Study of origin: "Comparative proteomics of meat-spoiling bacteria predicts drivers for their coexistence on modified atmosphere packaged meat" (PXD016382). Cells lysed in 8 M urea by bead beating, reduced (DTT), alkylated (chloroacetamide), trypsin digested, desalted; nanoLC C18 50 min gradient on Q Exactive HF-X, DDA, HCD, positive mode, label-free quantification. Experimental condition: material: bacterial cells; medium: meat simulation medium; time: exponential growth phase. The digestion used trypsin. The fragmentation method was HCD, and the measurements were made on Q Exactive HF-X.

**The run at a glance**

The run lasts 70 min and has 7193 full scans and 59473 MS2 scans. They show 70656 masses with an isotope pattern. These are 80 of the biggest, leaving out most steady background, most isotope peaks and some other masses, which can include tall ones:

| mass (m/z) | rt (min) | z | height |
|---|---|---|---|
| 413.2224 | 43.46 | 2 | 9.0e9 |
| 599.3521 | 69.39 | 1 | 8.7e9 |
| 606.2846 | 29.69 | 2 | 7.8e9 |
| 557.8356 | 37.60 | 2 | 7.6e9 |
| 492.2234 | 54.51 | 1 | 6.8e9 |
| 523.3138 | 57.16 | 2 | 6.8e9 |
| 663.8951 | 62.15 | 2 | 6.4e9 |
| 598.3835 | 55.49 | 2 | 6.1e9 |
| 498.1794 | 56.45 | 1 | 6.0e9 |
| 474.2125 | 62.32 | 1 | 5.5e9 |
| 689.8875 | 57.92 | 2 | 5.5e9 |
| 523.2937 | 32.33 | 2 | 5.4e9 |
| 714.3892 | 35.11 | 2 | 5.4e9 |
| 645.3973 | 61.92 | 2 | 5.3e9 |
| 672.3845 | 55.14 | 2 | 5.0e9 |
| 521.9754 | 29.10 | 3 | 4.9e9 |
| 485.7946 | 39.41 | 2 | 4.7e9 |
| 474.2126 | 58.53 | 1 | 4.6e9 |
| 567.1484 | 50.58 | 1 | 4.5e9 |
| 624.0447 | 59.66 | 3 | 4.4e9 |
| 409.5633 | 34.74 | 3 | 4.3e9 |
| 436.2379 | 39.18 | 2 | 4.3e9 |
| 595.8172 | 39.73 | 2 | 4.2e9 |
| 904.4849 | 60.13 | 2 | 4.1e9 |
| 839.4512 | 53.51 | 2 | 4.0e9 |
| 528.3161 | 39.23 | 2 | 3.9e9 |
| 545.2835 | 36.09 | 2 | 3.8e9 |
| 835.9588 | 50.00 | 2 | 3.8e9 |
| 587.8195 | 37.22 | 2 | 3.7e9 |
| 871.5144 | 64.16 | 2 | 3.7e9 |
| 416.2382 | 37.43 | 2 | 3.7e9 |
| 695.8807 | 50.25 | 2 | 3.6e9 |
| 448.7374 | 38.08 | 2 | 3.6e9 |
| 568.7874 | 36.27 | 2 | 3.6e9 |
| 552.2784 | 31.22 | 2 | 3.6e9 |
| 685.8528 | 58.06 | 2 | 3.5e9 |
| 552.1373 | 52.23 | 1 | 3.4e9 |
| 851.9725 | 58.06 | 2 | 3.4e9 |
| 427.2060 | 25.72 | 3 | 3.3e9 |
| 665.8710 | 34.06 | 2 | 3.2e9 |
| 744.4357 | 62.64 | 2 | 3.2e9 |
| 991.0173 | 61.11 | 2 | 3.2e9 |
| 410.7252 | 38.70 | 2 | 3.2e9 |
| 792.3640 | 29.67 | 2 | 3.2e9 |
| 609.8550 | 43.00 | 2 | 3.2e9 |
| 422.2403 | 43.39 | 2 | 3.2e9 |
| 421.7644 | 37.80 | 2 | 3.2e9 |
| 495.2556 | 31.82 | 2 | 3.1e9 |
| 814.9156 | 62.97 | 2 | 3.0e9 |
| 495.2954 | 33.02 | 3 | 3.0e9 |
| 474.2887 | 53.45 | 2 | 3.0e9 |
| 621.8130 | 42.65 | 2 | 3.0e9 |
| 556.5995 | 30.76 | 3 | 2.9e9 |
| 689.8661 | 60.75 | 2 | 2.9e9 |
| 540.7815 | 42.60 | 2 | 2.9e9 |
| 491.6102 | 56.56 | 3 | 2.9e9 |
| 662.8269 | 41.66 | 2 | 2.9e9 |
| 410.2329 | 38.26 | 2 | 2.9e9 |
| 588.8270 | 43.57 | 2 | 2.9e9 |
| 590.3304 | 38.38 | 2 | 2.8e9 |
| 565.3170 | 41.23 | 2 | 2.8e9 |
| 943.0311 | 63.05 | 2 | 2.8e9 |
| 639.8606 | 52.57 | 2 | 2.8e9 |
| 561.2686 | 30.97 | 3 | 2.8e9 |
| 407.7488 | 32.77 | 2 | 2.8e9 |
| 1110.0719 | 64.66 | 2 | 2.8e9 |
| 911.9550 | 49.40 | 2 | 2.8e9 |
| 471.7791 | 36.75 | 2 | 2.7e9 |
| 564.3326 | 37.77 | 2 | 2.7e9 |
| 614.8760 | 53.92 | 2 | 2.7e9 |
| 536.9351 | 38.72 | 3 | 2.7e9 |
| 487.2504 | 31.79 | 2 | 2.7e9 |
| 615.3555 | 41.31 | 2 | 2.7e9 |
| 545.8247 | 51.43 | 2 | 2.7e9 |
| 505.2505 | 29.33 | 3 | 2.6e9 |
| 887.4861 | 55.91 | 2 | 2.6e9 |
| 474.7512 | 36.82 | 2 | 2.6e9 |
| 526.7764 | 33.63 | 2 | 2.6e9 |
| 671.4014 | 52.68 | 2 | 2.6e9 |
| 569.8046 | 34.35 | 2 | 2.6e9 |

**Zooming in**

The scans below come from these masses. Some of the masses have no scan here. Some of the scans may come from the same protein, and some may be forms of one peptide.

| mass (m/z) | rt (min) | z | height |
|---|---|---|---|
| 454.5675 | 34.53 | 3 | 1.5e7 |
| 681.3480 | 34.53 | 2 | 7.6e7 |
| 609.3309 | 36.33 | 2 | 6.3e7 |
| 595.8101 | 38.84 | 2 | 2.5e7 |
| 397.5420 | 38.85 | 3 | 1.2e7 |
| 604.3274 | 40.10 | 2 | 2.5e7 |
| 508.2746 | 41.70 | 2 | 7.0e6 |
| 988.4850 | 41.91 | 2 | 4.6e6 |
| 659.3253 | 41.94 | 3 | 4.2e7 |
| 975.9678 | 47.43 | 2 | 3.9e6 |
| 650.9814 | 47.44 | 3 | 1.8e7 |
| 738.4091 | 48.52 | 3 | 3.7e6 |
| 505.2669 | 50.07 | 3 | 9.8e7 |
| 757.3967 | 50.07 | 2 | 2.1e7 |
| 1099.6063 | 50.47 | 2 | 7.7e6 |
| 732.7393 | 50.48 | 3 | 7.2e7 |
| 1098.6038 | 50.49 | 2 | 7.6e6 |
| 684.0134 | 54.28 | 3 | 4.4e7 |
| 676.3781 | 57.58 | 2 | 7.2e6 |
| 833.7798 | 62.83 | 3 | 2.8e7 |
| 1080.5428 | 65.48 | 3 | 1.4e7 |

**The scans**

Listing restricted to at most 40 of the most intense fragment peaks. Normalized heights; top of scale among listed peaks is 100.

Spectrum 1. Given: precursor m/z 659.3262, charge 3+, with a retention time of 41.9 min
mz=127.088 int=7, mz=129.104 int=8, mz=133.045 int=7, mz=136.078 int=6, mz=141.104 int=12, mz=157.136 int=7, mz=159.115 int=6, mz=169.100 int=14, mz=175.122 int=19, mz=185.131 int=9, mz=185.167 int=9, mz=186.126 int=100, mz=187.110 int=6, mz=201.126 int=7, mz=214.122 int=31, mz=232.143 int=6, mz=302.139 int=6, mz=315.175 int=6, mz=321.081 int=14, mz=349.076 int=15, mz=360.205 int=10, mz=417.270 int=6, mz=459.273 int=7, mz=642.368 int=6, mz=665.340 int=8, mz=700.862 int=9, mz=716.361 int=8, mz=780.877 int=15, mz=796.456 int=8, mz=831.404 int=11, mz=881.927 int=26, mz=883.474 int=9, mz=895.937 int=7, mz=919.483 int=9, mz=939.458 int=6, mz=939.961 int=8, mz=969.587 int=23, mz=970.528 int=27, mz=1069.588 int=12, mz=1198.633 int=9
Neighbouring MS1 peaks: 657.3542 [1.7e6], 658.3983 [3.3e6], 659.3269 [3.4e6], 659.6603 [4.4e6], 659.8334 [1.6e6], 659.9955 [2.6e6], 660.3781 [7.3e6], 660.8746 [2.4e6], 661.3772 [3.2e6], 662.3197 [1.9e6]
Best hit: NVTTC(cam)AMEVSSHSLVQGR
Reliability: very strong
Protein: UDP-N-acetylmuramoyl-L-alanyl-D-glutamate--2,6-diaminopimelate ligase (murE, A0A7Z8CWH6)
Annotation: 175.122 y1, 232.143 y2, 360.205 y3, 459.273 y4, 796.456 y7, 970.528 y9, 1069.588 y10, 1198.633 y11, 665.340 y12(2+), 700.862 y13(2+), 780.877 y14(2+), 831.404 y15(2+), 881.927 y16(2+), 214.122 b2, 315.175 b3, 642.368 y6-17, 186.126 a2, 159.115 internal VS-28, 169.100 internal VS-18, 187.110 internal VS, 201.126 internal VT, 133.045 imm. C(cam)

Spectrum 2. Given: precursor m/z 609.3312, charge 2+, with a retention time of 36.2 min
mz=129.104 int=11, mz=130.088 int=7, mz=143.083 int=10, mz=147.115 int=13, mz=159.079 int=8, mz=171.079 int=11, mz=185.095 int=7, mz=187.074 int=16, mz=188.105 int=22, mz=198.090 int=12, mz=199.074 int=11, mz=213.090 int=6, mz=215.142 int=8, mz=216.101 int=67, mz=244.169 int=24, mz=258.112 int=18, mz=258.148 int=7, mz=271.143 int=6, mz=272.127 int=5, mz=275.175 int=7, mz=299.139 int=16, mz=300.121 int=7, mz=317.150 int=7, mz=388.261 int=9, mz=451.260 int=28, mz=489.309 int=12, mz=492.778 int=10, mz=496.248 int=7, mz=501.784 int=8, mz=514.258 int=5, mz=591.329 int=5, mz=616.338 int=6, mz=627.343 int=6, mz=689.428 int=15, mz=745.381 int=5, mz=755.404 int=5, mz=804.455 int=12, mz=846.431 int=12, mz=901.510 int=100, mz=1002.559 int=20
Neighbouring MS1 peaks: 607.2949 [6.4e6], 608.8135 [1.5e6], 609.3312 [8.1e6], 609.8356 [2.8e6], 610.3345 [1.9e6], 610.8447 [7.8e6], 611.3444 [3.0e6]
Best hit: NTTPDSLTLQK
Reliability: very strong
Protein: UDP-N-acetylmuramoyl-L-alanyl-D-glutamate--2,6-diaminopimelate ligase (murE, A0A7Z8CWH6)
Annotation: 147.115 y1, 275.175 y2, 388.261 y3, 489.309 y4, 689.428 y6, 804.455 y7, 901.510 y8, 451.260 y8(2+), 1002.559 y9, 501.784 y9(2+), 216.101 b2, 317.150 b3, 129.104 y1-18, 130.088 y1-17, 258.148 y2-17, 492.778 y9-18(2+), 198.090 b2-18, 199.074 b2-17, 299.139 b3-18, 300.121 b3-17, 188.105 a2, 185.095 internal PD-28, 213.090 internal PD, 215.142 internal LT, 514.258 internal PDSLT, 627.343 internal PDSLTL

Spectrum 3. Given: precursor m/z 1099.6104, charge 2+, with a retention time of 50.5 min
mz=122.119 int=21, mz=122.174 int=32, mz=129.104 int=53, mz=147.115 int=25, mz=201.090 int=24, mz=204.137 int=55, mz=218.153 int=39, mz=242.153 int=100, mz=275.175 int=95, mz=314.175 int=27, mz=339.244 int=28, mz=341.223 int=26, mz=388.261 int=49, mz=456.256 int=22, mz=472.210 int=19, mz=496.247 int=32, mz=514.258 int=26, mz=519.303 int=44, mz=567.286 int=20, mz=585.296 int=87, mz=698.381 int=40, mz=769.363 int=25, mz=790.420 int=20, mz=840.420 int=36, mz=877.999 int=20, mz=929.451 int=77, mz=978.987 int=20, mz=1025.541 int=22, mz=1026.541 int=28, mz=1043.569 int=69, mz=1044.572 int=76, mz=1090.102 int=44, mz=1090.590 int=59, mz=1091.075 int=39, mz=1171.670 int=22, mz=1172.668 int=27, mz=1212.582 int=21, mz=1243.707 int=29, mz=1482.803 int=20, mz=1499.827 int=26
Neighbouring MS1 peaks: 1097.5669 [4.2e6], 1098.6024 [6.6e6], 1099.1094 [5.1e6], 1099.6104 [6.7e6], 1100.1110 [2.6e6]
Best hit: EAIEAAIQQAKPNDVVMIAGK at M+2
Reliability: strong
Protein: UDP-N-acetylmuramoyl-L-alanyl-D-glutamate--2,6-diaminopimelate ligase (murE, A0A7Z8CWH6)
Annotation: 147.115 y1, 204.137 y2, 275.175 y3, 388.261 y4, 519.303 y5, 1043.569 y10, 1171.670 y11, 201.090 b2, 314.175 b3, 514.258 b5, 585.296 b6, 698.381 b7, 1025.541 b10, 129.104 y1-18, 1026.541 y10-17, 496.247 b5-18, 567.286 b6-18, 242.153 internal IQ, 1044.572 y10+i, 1172.668 y11+i

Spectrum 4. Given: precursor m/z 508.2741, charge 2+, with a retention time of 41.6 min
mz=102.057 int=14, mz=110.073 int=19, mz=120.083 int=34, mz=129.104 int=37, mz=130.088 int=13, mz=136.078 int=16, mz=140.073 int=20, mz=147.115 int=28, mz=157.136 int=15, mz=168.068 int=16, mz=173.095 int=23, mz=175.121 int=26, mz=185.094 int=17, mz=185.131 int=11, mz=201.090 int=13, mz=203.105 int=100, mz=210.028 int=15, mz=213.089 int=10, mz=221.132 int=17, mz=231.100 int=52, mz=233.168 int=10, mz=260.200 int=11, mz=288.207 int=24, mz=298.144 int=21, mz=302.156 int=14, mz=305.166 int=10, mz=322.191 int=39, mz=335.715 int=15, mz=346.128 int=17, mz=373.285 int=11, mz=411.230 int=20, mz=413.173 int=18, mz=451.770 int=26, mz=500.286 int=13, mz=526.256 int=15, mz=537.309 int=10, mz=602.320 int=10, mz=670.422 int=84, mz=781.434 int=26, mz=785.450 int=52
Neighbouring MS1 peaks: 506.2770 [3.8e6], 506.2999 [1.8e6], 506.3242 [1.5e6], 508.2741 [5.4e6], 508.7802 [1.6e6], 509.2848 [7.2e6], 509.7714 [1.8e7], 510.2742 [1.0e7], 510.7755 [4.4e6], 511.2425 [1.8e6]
Best hit: TEDPAEILK
Reliability: very strong
Protein: UDP-N-acetylmuramoyl-L-alanyl-D-glutamate--2,6-diaminopimelate ligase (murE, A0A7Z8CWH6)
Annotation: 147.115 y1, 260.200 y2, 373.285 y3, 670.422 y6, 335.715 y6(2+), 785.450 y7, 231.100 b2, 346.128 b3, 129.104 y1-18, 130.088 y1-17, 213.089 b2-18, 203.105 a2, 173.095 internal AE-28, 201.090 internal AE, 298.144 internal PAE, 411.230 internal PAEI, 413.173 internal EDPA, 102.057 imm. E

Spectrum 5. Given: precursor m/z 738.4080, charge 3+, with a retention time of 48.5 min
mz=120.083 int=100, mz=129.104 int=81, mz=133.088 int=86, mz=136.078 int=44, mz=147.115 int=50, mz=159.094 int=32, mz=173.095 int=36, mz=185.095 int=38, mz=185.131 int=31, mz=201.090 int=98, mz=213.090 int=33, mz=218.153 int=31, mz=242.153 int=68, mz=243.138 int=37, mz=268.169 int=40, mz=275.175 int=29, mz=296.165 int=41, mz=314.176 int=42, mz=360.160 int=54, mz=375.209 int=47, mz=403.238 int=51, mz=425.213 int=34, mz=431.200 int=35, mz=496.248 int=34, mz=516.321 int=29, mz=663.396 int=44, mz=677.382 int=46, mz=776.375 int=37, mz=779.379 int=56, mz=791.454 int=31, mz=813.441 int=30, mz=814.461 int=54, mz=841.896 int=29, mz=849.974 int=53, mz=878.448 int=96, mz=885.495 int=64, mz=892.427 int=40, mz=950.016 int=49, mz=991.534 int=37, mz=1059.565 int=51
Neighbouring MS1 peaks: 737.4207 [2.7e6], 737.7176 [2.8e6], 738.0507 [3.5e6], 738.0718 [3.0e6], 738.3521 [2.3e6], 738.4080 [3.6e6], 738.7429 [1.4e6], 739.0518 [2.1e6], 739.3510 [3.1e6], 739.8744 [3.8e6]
Best hit: EAIEAAIQQAKPNDVVM(ox)IAGK at M+1
Reliability: strong
Protein: UDP-N-acetylmuramoyl-L-alanyl-D-glutamate--2,6-diaminopimelate ligase (murE, A0A7Z8CWH6)
Annotation: 147.115 y1, 275.175 y3, 1059.565 y10, 814.461 y15(2+), 849.974 y16(2+), 885.495 y17(2+), 950.016 y18(2+), 201.090 b2, 314.176 b3, 129.104 y1-18, 296.165 b3-18, 425.213 b4-18, 496.248 b5-18, 173.095 a2, 242.153 internal IAG

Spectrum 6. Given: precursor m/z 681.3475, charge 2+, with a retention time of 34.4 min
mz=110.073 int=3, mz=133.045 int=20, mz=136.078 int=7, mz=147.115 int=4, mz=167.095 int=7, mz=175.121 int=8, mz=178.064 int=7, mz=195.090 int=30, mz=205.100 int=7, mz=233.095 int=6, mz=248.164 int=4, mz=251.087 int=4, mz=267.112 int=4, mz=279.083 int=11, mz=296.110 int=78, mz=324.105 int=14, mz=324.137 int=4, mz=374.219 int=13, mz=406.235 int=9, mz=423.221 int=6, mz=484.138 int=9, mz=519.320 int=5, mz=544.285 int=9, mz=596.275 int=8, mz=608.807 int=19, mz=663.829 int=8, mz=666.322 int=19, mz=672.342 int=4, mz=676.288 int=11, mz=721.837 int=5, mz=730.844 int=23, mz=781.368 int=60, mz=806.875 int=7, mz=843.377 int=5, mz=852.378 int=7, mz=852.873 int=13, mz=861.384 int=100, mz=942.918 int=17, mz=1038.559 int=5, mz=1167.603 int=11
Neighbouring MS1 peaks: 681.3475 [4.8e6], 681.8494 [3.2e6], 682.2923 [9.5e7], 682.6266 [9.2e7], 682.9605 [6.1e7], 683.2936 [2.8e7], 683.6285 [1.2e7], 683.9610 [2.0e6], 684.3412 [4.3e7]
Best hit: GHEDYQIIGTTK
Reliability: very strong
Protein: UDP-N-acetylmuramoyl-L-alanyl-D-glutamate--2,6-diaminopimelate ligase (murE, A0A7Z8CWH6)
Annotation: 147.115 y1, 248.164 y2, 406.235 y4, 519.320 y5, 1038.559 y9, 1167.603 y10, 195.090 b2, 324.137 b3, 843.377 b7, 167.095 a2, 672.342 precursor-18(2+), 110.073 imm. H, 136.078 imm. Y

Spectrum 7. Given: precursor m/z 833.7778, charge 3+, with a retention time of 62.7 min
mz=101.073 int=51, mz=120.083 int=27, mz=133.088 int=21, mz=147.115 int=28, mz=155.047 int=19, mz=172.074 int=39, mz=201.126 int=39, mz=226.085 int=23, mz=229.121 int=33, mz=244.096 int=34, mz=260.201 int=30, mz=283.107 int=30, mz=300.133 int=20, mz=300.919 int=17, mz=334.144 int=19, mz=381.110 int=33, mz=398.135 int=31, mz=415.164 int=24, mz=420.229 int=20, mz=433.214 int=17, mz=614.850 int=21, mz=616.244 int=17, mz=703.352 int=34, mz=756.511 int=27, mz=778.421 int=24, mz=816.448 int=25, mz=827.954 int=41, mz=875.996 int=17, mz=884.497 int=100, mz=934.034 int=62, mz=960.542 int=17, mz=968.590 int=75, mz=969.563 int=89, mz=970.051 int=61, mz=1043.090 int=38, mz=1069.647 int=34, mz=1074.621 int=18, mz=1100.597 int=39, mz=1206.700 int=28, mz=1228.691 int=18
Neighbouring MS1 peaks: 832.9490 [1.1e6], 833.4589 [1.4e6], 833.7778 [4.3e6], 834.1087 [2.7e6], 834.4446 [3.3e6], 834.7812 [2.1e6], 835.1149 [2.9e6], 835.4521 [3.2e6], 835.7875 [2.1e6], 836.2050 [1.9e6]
Best hit: GNQDFAVIVDYAHTPDGLLNVLK
Reliability: very strong
Protein: UDP-N-acetylmuramoyl-L-alanyl-D-glutamate--2,6-diaminopimelate ligase (murE, A0A7Z8CWH6)
Annotation: 147.115 y1, 260.201 y2, 756.511 y7, 968.590 y9, 1069.647 y10, 1206.700 y11, 778.421 y14(2+), 827.954 y15(2+), 884.497 y16(2+), 934.034 y17(2+), 1043.090 y19(2+), 1100.597 y20(2+), 172.074 b2, 300.133 b3, 415.164 b4, 960.542 y18-18(2+), 155.047 b2-17, 283.107 b3-17, 398.135 b4-17, 616.244 b6-17, 244.096 internal QD, 334.144 internal DFA, 433.214 internal DFAV, 101.073 imm. Q, 120.083 imm. F

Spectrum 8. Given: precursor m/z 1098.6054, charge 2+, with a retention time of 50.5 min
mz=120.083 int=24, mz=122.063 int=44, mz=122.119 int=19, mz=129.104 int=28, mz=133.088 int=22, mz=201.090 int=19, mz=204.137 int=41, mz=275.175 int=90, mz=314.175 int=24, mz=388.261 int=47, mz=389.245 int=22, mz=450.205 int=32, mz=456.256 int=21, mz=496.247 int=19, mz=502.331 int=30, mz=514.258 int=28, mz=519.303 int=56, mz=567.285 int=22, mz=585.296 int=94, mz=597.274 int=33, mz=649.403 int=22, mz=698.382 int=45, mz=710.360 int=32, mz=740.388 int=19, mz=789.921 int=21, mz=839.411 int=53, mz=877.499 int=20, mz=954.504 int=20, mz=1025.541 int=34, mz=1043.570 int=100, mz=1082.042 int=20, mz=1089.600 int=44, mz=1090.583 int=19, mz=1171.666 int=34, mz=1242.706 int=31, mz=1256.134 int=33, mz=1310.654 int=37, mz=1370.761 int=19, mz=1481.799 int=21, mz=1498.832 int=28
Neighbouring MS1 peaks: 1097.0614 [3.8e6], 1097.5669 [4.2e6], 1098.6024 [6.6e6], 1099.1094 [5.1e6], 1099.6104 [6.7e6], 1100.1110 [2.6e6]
Best hit: EAIEAAIQQAKPNDVVMIAGK
Reliability: very strong
Protein: UDP-N-acetylmuramoyl-L-alanyl-D-glutamate--2,6-diaminopimelate ligase (murE, A0A7Z8CWH6)
Annotation: 204.137 y2, 275.175 y3, 388.261 y4, 519.303 y5, 1043.570 y10, 1171.666 y11, 1242.706 y12, 1370.761 y13, 1498.832 y14, 877.499 y17(2+), 201.090 b2, 314.175 b3, 514.258 b5, 585.296 b6, 698.382 b7, 954.504 b9, 1025.541 b10, 740.388 b14(2+), 789.921 b15(2+), 129.104 y1-18, 1481.799 y14-17, 496.247 b5-18, 567.285 b6-18, 1089.600 precursor-18(2+)

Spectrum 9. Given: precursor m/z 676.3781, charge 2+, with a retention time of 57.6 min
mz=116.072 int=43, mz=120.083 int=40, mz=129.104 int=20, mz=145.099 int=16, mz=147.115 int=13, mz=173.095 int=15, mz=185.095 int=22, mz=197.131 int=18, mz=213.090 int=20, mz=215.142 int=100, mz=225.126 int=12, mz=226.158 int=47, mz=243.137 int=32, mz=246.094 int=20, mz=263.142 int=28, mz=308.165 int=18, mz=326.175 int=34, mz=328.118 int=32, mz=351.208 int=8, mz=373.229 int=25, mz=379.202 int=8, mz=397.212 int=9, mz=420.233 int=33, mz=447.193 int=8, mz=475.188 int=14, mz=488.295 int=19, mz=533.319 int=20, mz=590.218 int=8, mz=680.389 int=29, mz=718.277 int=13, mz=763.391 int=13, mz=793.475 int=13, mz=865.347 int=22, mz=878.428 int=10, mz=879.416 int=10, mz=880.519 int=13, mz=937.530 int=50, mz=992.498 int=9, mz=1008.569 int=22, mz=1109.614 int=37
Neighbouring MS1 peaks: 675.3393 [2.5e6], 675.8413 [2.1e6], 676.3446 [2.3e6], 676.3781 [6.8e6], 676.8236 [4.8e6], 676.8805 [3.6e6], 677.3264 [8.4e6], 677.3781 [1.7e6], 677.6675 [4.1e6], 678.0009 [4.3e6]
Best hit: EITAGSLFIC(cam)IK
Reliability: very strong
Protein: UDP-N-acetylmuramoyl-L-alanyl-D-glutamate--2,6-diaminopimelate ligase (murE, A0A7Z8CWH6)
Annotation: 147.115 y1, 420.233 y3, 533.319 y4, 680.389 y5, 793.475 y6, 937.530 y8, 1008.569 y9, 1109.614 y10, 243.137 b2, 129.104 y1-18, 225.126 b2-18, 326.175 b3-18, 397.212 b4-18, 215.142 a2, 145.099 internal TA-28, 173.095 internal TA, 120.083 imm. F
Probable co-eluting peptide: DPDFDQFPKFP/2 at m/z 676.82, with 116.072 y1, 213.090 b2, 263.142 y2, 328.118 b3, 475.188 b4, 488.295 y4, 590.218 b5, 718.277 b6, 865.347 b7

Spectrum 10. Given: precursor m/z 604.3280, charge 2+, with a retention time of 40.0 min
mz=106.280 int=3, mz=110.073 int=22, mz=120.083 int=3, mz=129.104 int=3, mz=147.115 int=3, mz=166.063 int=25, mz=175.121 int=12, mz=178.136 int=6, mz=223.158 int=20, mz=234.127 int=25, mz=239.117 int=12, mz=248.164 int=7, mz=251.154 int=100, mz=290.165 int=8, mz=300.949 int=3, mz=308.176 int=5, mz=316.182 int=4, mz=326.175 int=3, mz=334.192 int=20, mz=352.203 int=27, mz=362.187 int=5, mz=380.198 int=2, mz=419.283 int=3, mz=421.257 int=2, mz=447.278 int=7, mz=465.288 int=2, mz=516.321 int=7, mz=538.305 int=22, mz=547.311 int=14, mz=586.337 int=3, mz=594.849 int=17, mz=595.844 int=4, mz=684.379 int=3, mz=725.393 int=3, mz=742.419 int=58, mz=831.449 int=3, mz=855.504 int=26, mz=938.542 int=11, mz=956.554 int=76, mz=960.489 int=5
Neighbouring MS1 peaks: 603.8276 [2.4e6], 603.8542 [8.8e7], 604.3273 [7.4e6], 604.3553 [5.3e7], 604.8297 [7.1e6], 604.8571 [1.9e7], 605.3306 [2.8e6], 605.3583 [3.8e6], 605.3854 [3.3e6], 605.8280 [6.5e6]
Best hit: RIGDEIFETK
Reliability: strong
Protein: UDP-N-acetylmuramoyl-L-alanyl-D-glutamate--2,6-diaminopimelate ligase (murE, A0A7Z8CWH6)
Annotation: 147.115 y1, 248.164 y2, 684.379 b6, 831.449 b7, 960.489 b8, 129.104 y1-18, 120.083 imm. F
Probable co-eluting peptide: LHTLPEVIER/2 at m/z 603.85, with 175.121 y1, 251.154 b2, 352.203 b3, 465.288 b4, 516.321 y4, 742.419 y6, 855.504 y7, 956.554 y8

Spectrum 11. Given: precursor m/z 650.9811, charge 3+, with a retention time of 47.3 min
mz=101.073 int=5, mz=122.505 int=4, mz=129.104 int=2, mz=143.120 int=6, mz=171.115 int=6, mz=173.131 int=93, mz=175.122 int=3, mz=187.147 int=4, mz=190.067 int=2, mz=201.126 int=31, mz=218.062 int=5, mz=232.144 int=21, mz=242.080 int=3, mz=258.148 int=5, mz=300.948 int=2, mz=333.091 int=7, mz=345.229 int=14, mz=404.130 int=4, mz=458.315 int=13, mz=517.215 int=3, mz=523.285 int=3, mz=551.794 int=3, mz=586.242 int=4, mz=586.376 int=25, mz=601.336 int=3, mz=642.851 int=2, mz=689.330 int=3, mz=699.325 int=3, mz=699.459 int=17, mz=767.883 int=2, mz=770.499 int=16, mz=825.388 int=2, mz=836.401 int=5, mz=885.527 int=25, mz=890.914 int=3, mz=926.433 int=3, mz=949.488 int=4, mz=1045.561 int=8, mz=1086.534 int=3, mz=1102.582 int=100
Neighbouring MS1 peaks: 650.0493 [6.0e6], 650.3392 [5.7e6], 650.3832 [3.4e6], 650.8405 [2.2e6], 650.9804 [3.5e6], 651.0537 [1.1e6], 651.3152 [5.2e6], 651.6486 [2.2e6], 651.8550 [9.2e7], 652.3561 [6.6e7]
Best hit: VAMDYADHVIFTSDNPR
Reliability: strong
Protein: UDP-N-acetylmuramoyl-L-alanyl-D-glutamate--2,6-diaminopimelate ligase (murE, A0A7Z8CWH6)
Annotation: 175.122 y1, 689.330 y6, 836.401 y7, 949.488 y8, 767.883 y13(2+), 825.388 y14(2+), 890.914 y15(2+), 926.433 y16(2+), 171.115 b2, 143.120 a2
Probable co-eluting peptide: TVGC(cam)DAIQIIGR/2 at m/z 651.85, with 201.126 b2, 232.144 y2, 258.148 b3, 345.229 y3, 458.315 y4, 586.376 y5, 699.459 y6, 770.499 y7, 885.527 y8, 1045.561 y9, 1102.582 y10

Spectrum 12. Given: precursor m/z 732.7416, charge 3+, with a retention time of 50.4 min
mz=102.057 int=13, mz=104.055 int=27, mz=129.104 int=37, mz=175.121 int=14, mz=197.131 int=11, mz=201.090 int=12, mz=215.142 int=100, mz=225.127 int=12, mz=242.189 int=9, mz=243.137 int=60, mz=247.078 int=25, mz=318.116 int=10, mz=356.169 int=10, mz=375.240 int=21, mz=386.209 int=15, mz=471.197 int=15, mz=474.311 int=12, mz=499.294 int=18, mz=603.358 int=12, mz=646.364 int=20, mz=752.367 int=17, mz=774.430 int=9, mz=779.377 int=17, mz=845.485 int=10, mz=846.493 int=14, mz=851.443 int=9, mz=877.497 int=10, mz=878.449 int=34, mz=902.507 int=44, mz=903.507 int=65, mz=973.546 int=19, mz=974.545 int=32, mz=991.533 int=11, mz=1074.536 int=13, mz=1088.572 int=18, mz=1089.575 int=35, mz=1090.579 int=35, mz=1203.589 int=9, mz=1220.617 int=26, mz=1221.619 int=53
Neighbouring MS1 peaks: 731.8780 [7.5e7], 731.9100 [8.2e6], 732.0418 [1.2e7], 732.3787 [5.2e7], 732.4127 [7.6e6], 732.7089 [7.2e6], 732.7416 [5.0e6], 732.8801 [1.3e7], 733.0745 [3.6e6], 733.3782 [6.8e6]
Best hit: EAIEAAIQQAKPNDVVMIAGK
Reliability: weak
Protein: UDP-N-acetylmuramoyl-L-alanyl-D-glutamate--2,6-diaminopimelate ligase (murE, A0A7Z8CWH6), if the peptide is right
Annotation: 877.497 y17(2+), 201.090 b2, 102.057 a1, 104.055 imm. M

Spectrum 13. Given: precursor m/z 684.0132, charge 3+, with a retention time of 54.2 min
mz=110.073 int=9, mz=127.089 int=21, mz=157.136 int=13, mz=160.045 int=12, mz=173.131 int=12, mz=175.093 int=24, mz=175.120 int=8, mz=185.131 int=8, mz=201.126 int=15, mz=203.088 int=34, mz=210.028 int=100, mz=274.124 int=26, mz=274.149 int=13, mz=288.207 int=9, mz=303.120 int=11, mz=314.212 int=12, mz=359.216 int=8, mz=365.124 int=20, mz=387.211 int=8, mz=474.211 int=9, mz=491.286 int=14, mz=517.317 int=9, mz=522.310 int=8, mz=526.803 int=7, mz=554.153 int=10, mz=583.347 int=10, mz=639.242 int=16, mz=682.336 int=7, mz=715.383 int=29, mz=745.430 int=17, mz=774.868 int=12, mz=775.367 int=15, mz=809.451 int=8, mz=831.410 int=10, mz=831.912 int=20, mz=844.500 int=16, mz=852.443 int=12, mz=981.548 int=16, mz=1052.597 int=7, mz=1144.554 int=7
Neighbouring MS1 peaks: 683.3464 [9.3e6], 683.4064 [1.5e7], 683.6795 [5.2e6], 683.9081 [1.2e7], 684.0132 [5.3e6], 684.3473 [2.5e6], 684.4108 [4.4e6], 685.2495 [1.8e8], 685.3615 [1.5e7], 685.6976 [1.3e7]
Best hit: AMAILADAFYEHPSNELR at M+2
Reliability: very strong
Protein: UDP-N-acetylmuramoyl-L-alanyl-D-glutamate--2,6-diaminopimelate ligase (murE, A0A7Z8CWH6)
Annotation: 175.120 y1, 288.207 y2, 715.383 y6, 852.443 y7, 1144.554 y9, 774.868 y13(2+), 831.410 y14(2+), 203.088 b2, 274.124 b3, 387.211 b4, 175.093 a2, 359.216 a4, 110.073 imm. H, 775.367 y13(2+)+i, 831.912 y14(2+)+i

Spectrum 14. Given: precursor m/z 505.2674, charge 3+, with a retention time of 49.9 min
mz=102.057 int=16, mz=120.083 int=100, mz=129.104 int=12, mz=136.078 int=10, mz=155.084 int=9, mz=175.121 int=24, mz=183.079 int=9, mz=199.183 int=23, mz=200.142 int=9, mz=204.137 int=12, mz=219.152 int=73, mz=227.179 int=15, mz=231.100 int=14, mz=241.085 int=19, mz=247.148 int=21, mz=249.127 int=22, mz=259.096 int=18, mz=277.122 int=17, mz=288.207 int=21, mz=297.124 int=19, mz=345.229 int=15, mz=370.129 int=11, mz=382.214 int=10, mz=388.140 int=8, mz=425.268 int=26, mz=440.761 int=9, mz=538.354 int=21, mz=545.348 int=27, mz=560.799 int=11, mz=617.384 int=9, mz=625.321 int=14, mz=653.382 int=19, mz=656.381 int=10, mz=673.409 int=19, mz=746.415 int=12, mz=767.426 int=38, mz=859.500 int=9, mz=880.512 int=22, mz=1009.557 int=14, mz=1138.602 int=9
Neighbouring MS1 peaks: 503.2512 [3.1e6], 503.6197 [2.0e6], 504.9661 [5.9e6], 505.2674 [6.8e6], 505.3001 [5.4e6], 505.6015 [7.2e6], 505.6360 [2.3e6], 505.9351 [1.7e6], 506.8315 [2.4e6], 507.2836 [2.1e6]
Best hit: VFEEELNDLHLR
Reliability: very strong
Protein: Phosphate-specific transport system accessory protein PhoU (phoU, A0A2R7ZYM6)
Annotation: 175.121 y1, 288.207 y2, 425.268 y3, 538.354 y4, 653.382 y5, 767.426 y6, 880.512 y7, 440.761 y7(2+), 1009.557 y8, 1138.602 y9, 247.148 b2, 560.799 y9-18(2+), 625.321 y10-18(2+), 219.152 a2, 231.100 internal EE-28, 241.085 internal EE-18, 249.127 internal FE-28, 259.096 internal EE, 277.122 internal FE, 370.129 internal EEE-18, 388.140 internal EEE, 102.057 imm. E, 120.083 imm. F

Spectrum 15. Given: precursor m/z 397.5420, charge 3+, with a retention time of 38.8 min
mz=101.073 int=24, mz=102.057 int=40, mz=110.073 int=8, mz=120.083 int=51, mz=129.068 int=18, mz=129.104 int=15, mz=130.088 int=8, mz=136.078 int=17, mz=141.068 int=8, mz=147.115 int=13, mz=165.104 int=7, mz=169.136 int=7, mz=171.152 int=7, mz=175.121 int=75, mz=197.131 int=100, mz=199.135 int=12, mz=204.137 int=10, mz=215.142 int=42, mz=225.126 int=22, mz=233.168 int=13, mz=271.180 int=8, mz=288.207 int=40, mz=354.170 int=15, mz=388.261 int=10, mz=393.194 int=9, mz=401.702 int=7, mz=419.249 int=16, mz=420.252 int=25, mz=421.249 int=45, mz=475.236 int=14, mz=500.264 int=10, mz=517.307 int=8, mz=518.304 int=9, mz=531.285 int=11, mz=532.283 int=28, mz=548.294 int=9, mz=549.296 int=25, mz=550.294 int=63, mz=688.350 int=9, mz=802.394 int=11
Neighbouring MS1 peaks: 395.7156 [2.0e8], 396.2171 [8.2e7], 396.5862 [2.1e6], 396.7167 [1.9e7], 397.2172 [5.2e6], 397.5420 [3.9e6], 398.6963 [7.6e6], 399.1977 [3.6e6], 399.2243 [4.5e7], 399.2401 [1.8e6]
Best hit: GALFNGHEFAK
Reliability: very strong
Protein: UDP-N-acetylmuramoyl-L-alanyl-D-glutamate--2,6-diaminopimelate ligase (murE, A0A7Z8CWH6)
Annotation: 147.115 y1, 688.350 y6, 802.394 y7, 401.702 y7(2+), 475.236 y8(2+), 129.068 b2, 129.104 y1-18, 130.088 y1-17, 101.073 a2, 102.057 imm. E, 110.073 imm. H, 120.083 imm. F

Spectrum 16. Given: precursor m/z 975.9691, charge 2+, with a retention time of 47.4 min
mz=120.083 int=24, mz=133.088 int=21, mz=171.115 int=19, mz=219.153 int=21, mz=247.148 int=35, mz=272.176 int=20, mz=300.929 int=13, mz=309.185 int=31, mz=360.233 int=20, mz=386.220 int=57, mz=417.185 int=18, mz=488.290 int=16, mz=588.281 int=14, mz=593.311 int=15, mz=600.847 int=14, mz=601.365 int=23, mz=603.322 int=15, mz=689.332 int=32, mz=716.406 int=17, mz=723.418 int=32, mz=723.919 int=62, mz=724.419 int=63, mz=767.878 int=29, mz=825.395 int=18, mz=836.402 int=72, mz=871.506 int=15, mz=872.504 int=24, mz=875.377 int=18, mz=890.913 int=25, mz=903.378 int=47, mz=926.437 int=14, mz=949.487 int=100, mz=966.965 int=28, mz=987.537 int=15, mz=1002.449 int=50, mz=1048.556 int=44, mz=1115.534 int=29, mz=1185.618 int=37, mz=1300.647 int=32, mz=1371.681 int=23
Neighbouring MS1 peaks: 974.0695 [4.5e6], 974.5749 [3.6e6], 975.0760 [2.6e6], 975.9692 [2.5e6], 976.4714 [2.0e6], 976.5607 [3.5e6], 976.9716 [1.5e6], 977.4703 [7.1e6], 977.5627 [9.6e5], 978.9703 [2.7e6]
Same neutral mass as scan 11, at another charge and at about the same time. Recurring here: that scan's b2, y6, y7, y8, y13(2+), y14(2+), y15(2+) and y16(2+).
Best hit: VAMDYADHVIFTSDNPR
Reliability: very strong
Protein: UDP-N-acetylmuramoyl-L-alanyl-D-glutamate--2,6-diaminopimelate ligase (murE, A0A7Z8CWH6)
Annotation: 272.176 y2, 386.220 y3, 588.281 y5, 689.332 y6, 836.402 y7, 949.487 y8, 1048.556 y9, 1185.618 y10, 593.311 y10(2+), 1300.647 y11, 1371.681 y12, 767.878 y13(2+), 825.395 y14(2+), 890.913 y15(2+), 926.437 y16(2+), 171.115 b2, 417.185 b4, 903.378 b8, 1002.449 b9, 1115.534 b10, 966.965 precursor-18(2+), 360.233 internal VIF, 120.083 imm. F

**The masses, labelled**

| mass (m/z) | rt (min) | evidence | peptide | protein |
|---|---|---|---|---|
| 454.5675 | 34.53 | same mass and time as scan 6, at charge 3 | GHEDYQIIGTTK | murE |
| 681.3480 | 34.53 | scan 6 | GHEDYQIIGTTK | murE |
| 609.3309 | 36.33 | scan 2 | NTTPDSLTLQK | murE |
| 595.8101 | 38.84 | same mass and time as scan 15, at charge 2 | GALFNGHEFAK | murE |
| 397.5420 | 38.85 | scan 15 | GALFNGHEFAK | murE |
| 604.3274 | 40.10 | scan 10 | RIGDEIFETK | murE |
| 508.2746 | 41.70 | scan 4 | TEDPAEILK | murE |
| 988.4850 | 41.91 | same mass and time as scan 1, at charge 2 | NVTTC(cam)AMEVSSHSLVQGR | murE |
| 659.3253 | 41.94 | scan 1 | NVTTC(cam)AMEVSSHSLVQGR | murE |
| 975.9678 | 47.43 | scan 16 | VAMDYADHVIFTSDNPR | murE |
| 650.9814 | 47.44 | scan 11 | VAMDYADHVIFTSDNPR | murE |
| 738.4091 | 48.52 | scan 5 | EAIEAAIQQAKPNDVVM(ox)IAGK at M+1 | murE |
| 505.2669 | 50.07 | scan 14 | VFEEELNDLHLR | phoU |
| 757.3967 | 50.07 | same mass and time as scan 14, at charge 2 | VFEEELNDLHLR | phoU |
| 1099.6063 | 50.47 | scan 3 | EAIEAAIQQAKPNDVVMIAGK at M+2 | murE |
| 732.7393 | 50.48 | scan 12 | EAIEAAIQQAKPNDVVMIAGK (uncertain) | murE, if the peptide is right |
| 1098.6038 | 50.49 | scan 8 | EAIEAAIQQAKPNDVVMIAGK | murE |
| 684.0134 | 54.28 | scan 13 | AMAILADAFYEHPSNELR at M+2 | murE |
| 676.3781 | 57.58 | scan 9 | EITAGSLFIC(cam)IK | murE |
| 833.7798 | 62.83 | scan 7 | GNQDFAVIVDYAHTPDGLLNVLK | murE |
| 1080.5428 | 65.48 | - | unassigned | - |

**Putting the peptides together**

- Scans 1, 2, 3, 4, 5, 6, 7, 8, 9, 10, 11, 13, 15 and 16: 11 peptides of UDP-N-acetylmuramoyl-L-alanyl-D-glutamate--2,6-diaminopimelate ligase (murE, A0A7Z8CWH6). These scans cover residues 34-56, 87-104, 141-161, 170-187, 343-365, 396-421 and 440-472 of its 491 residues. Scan 12 may belong here too.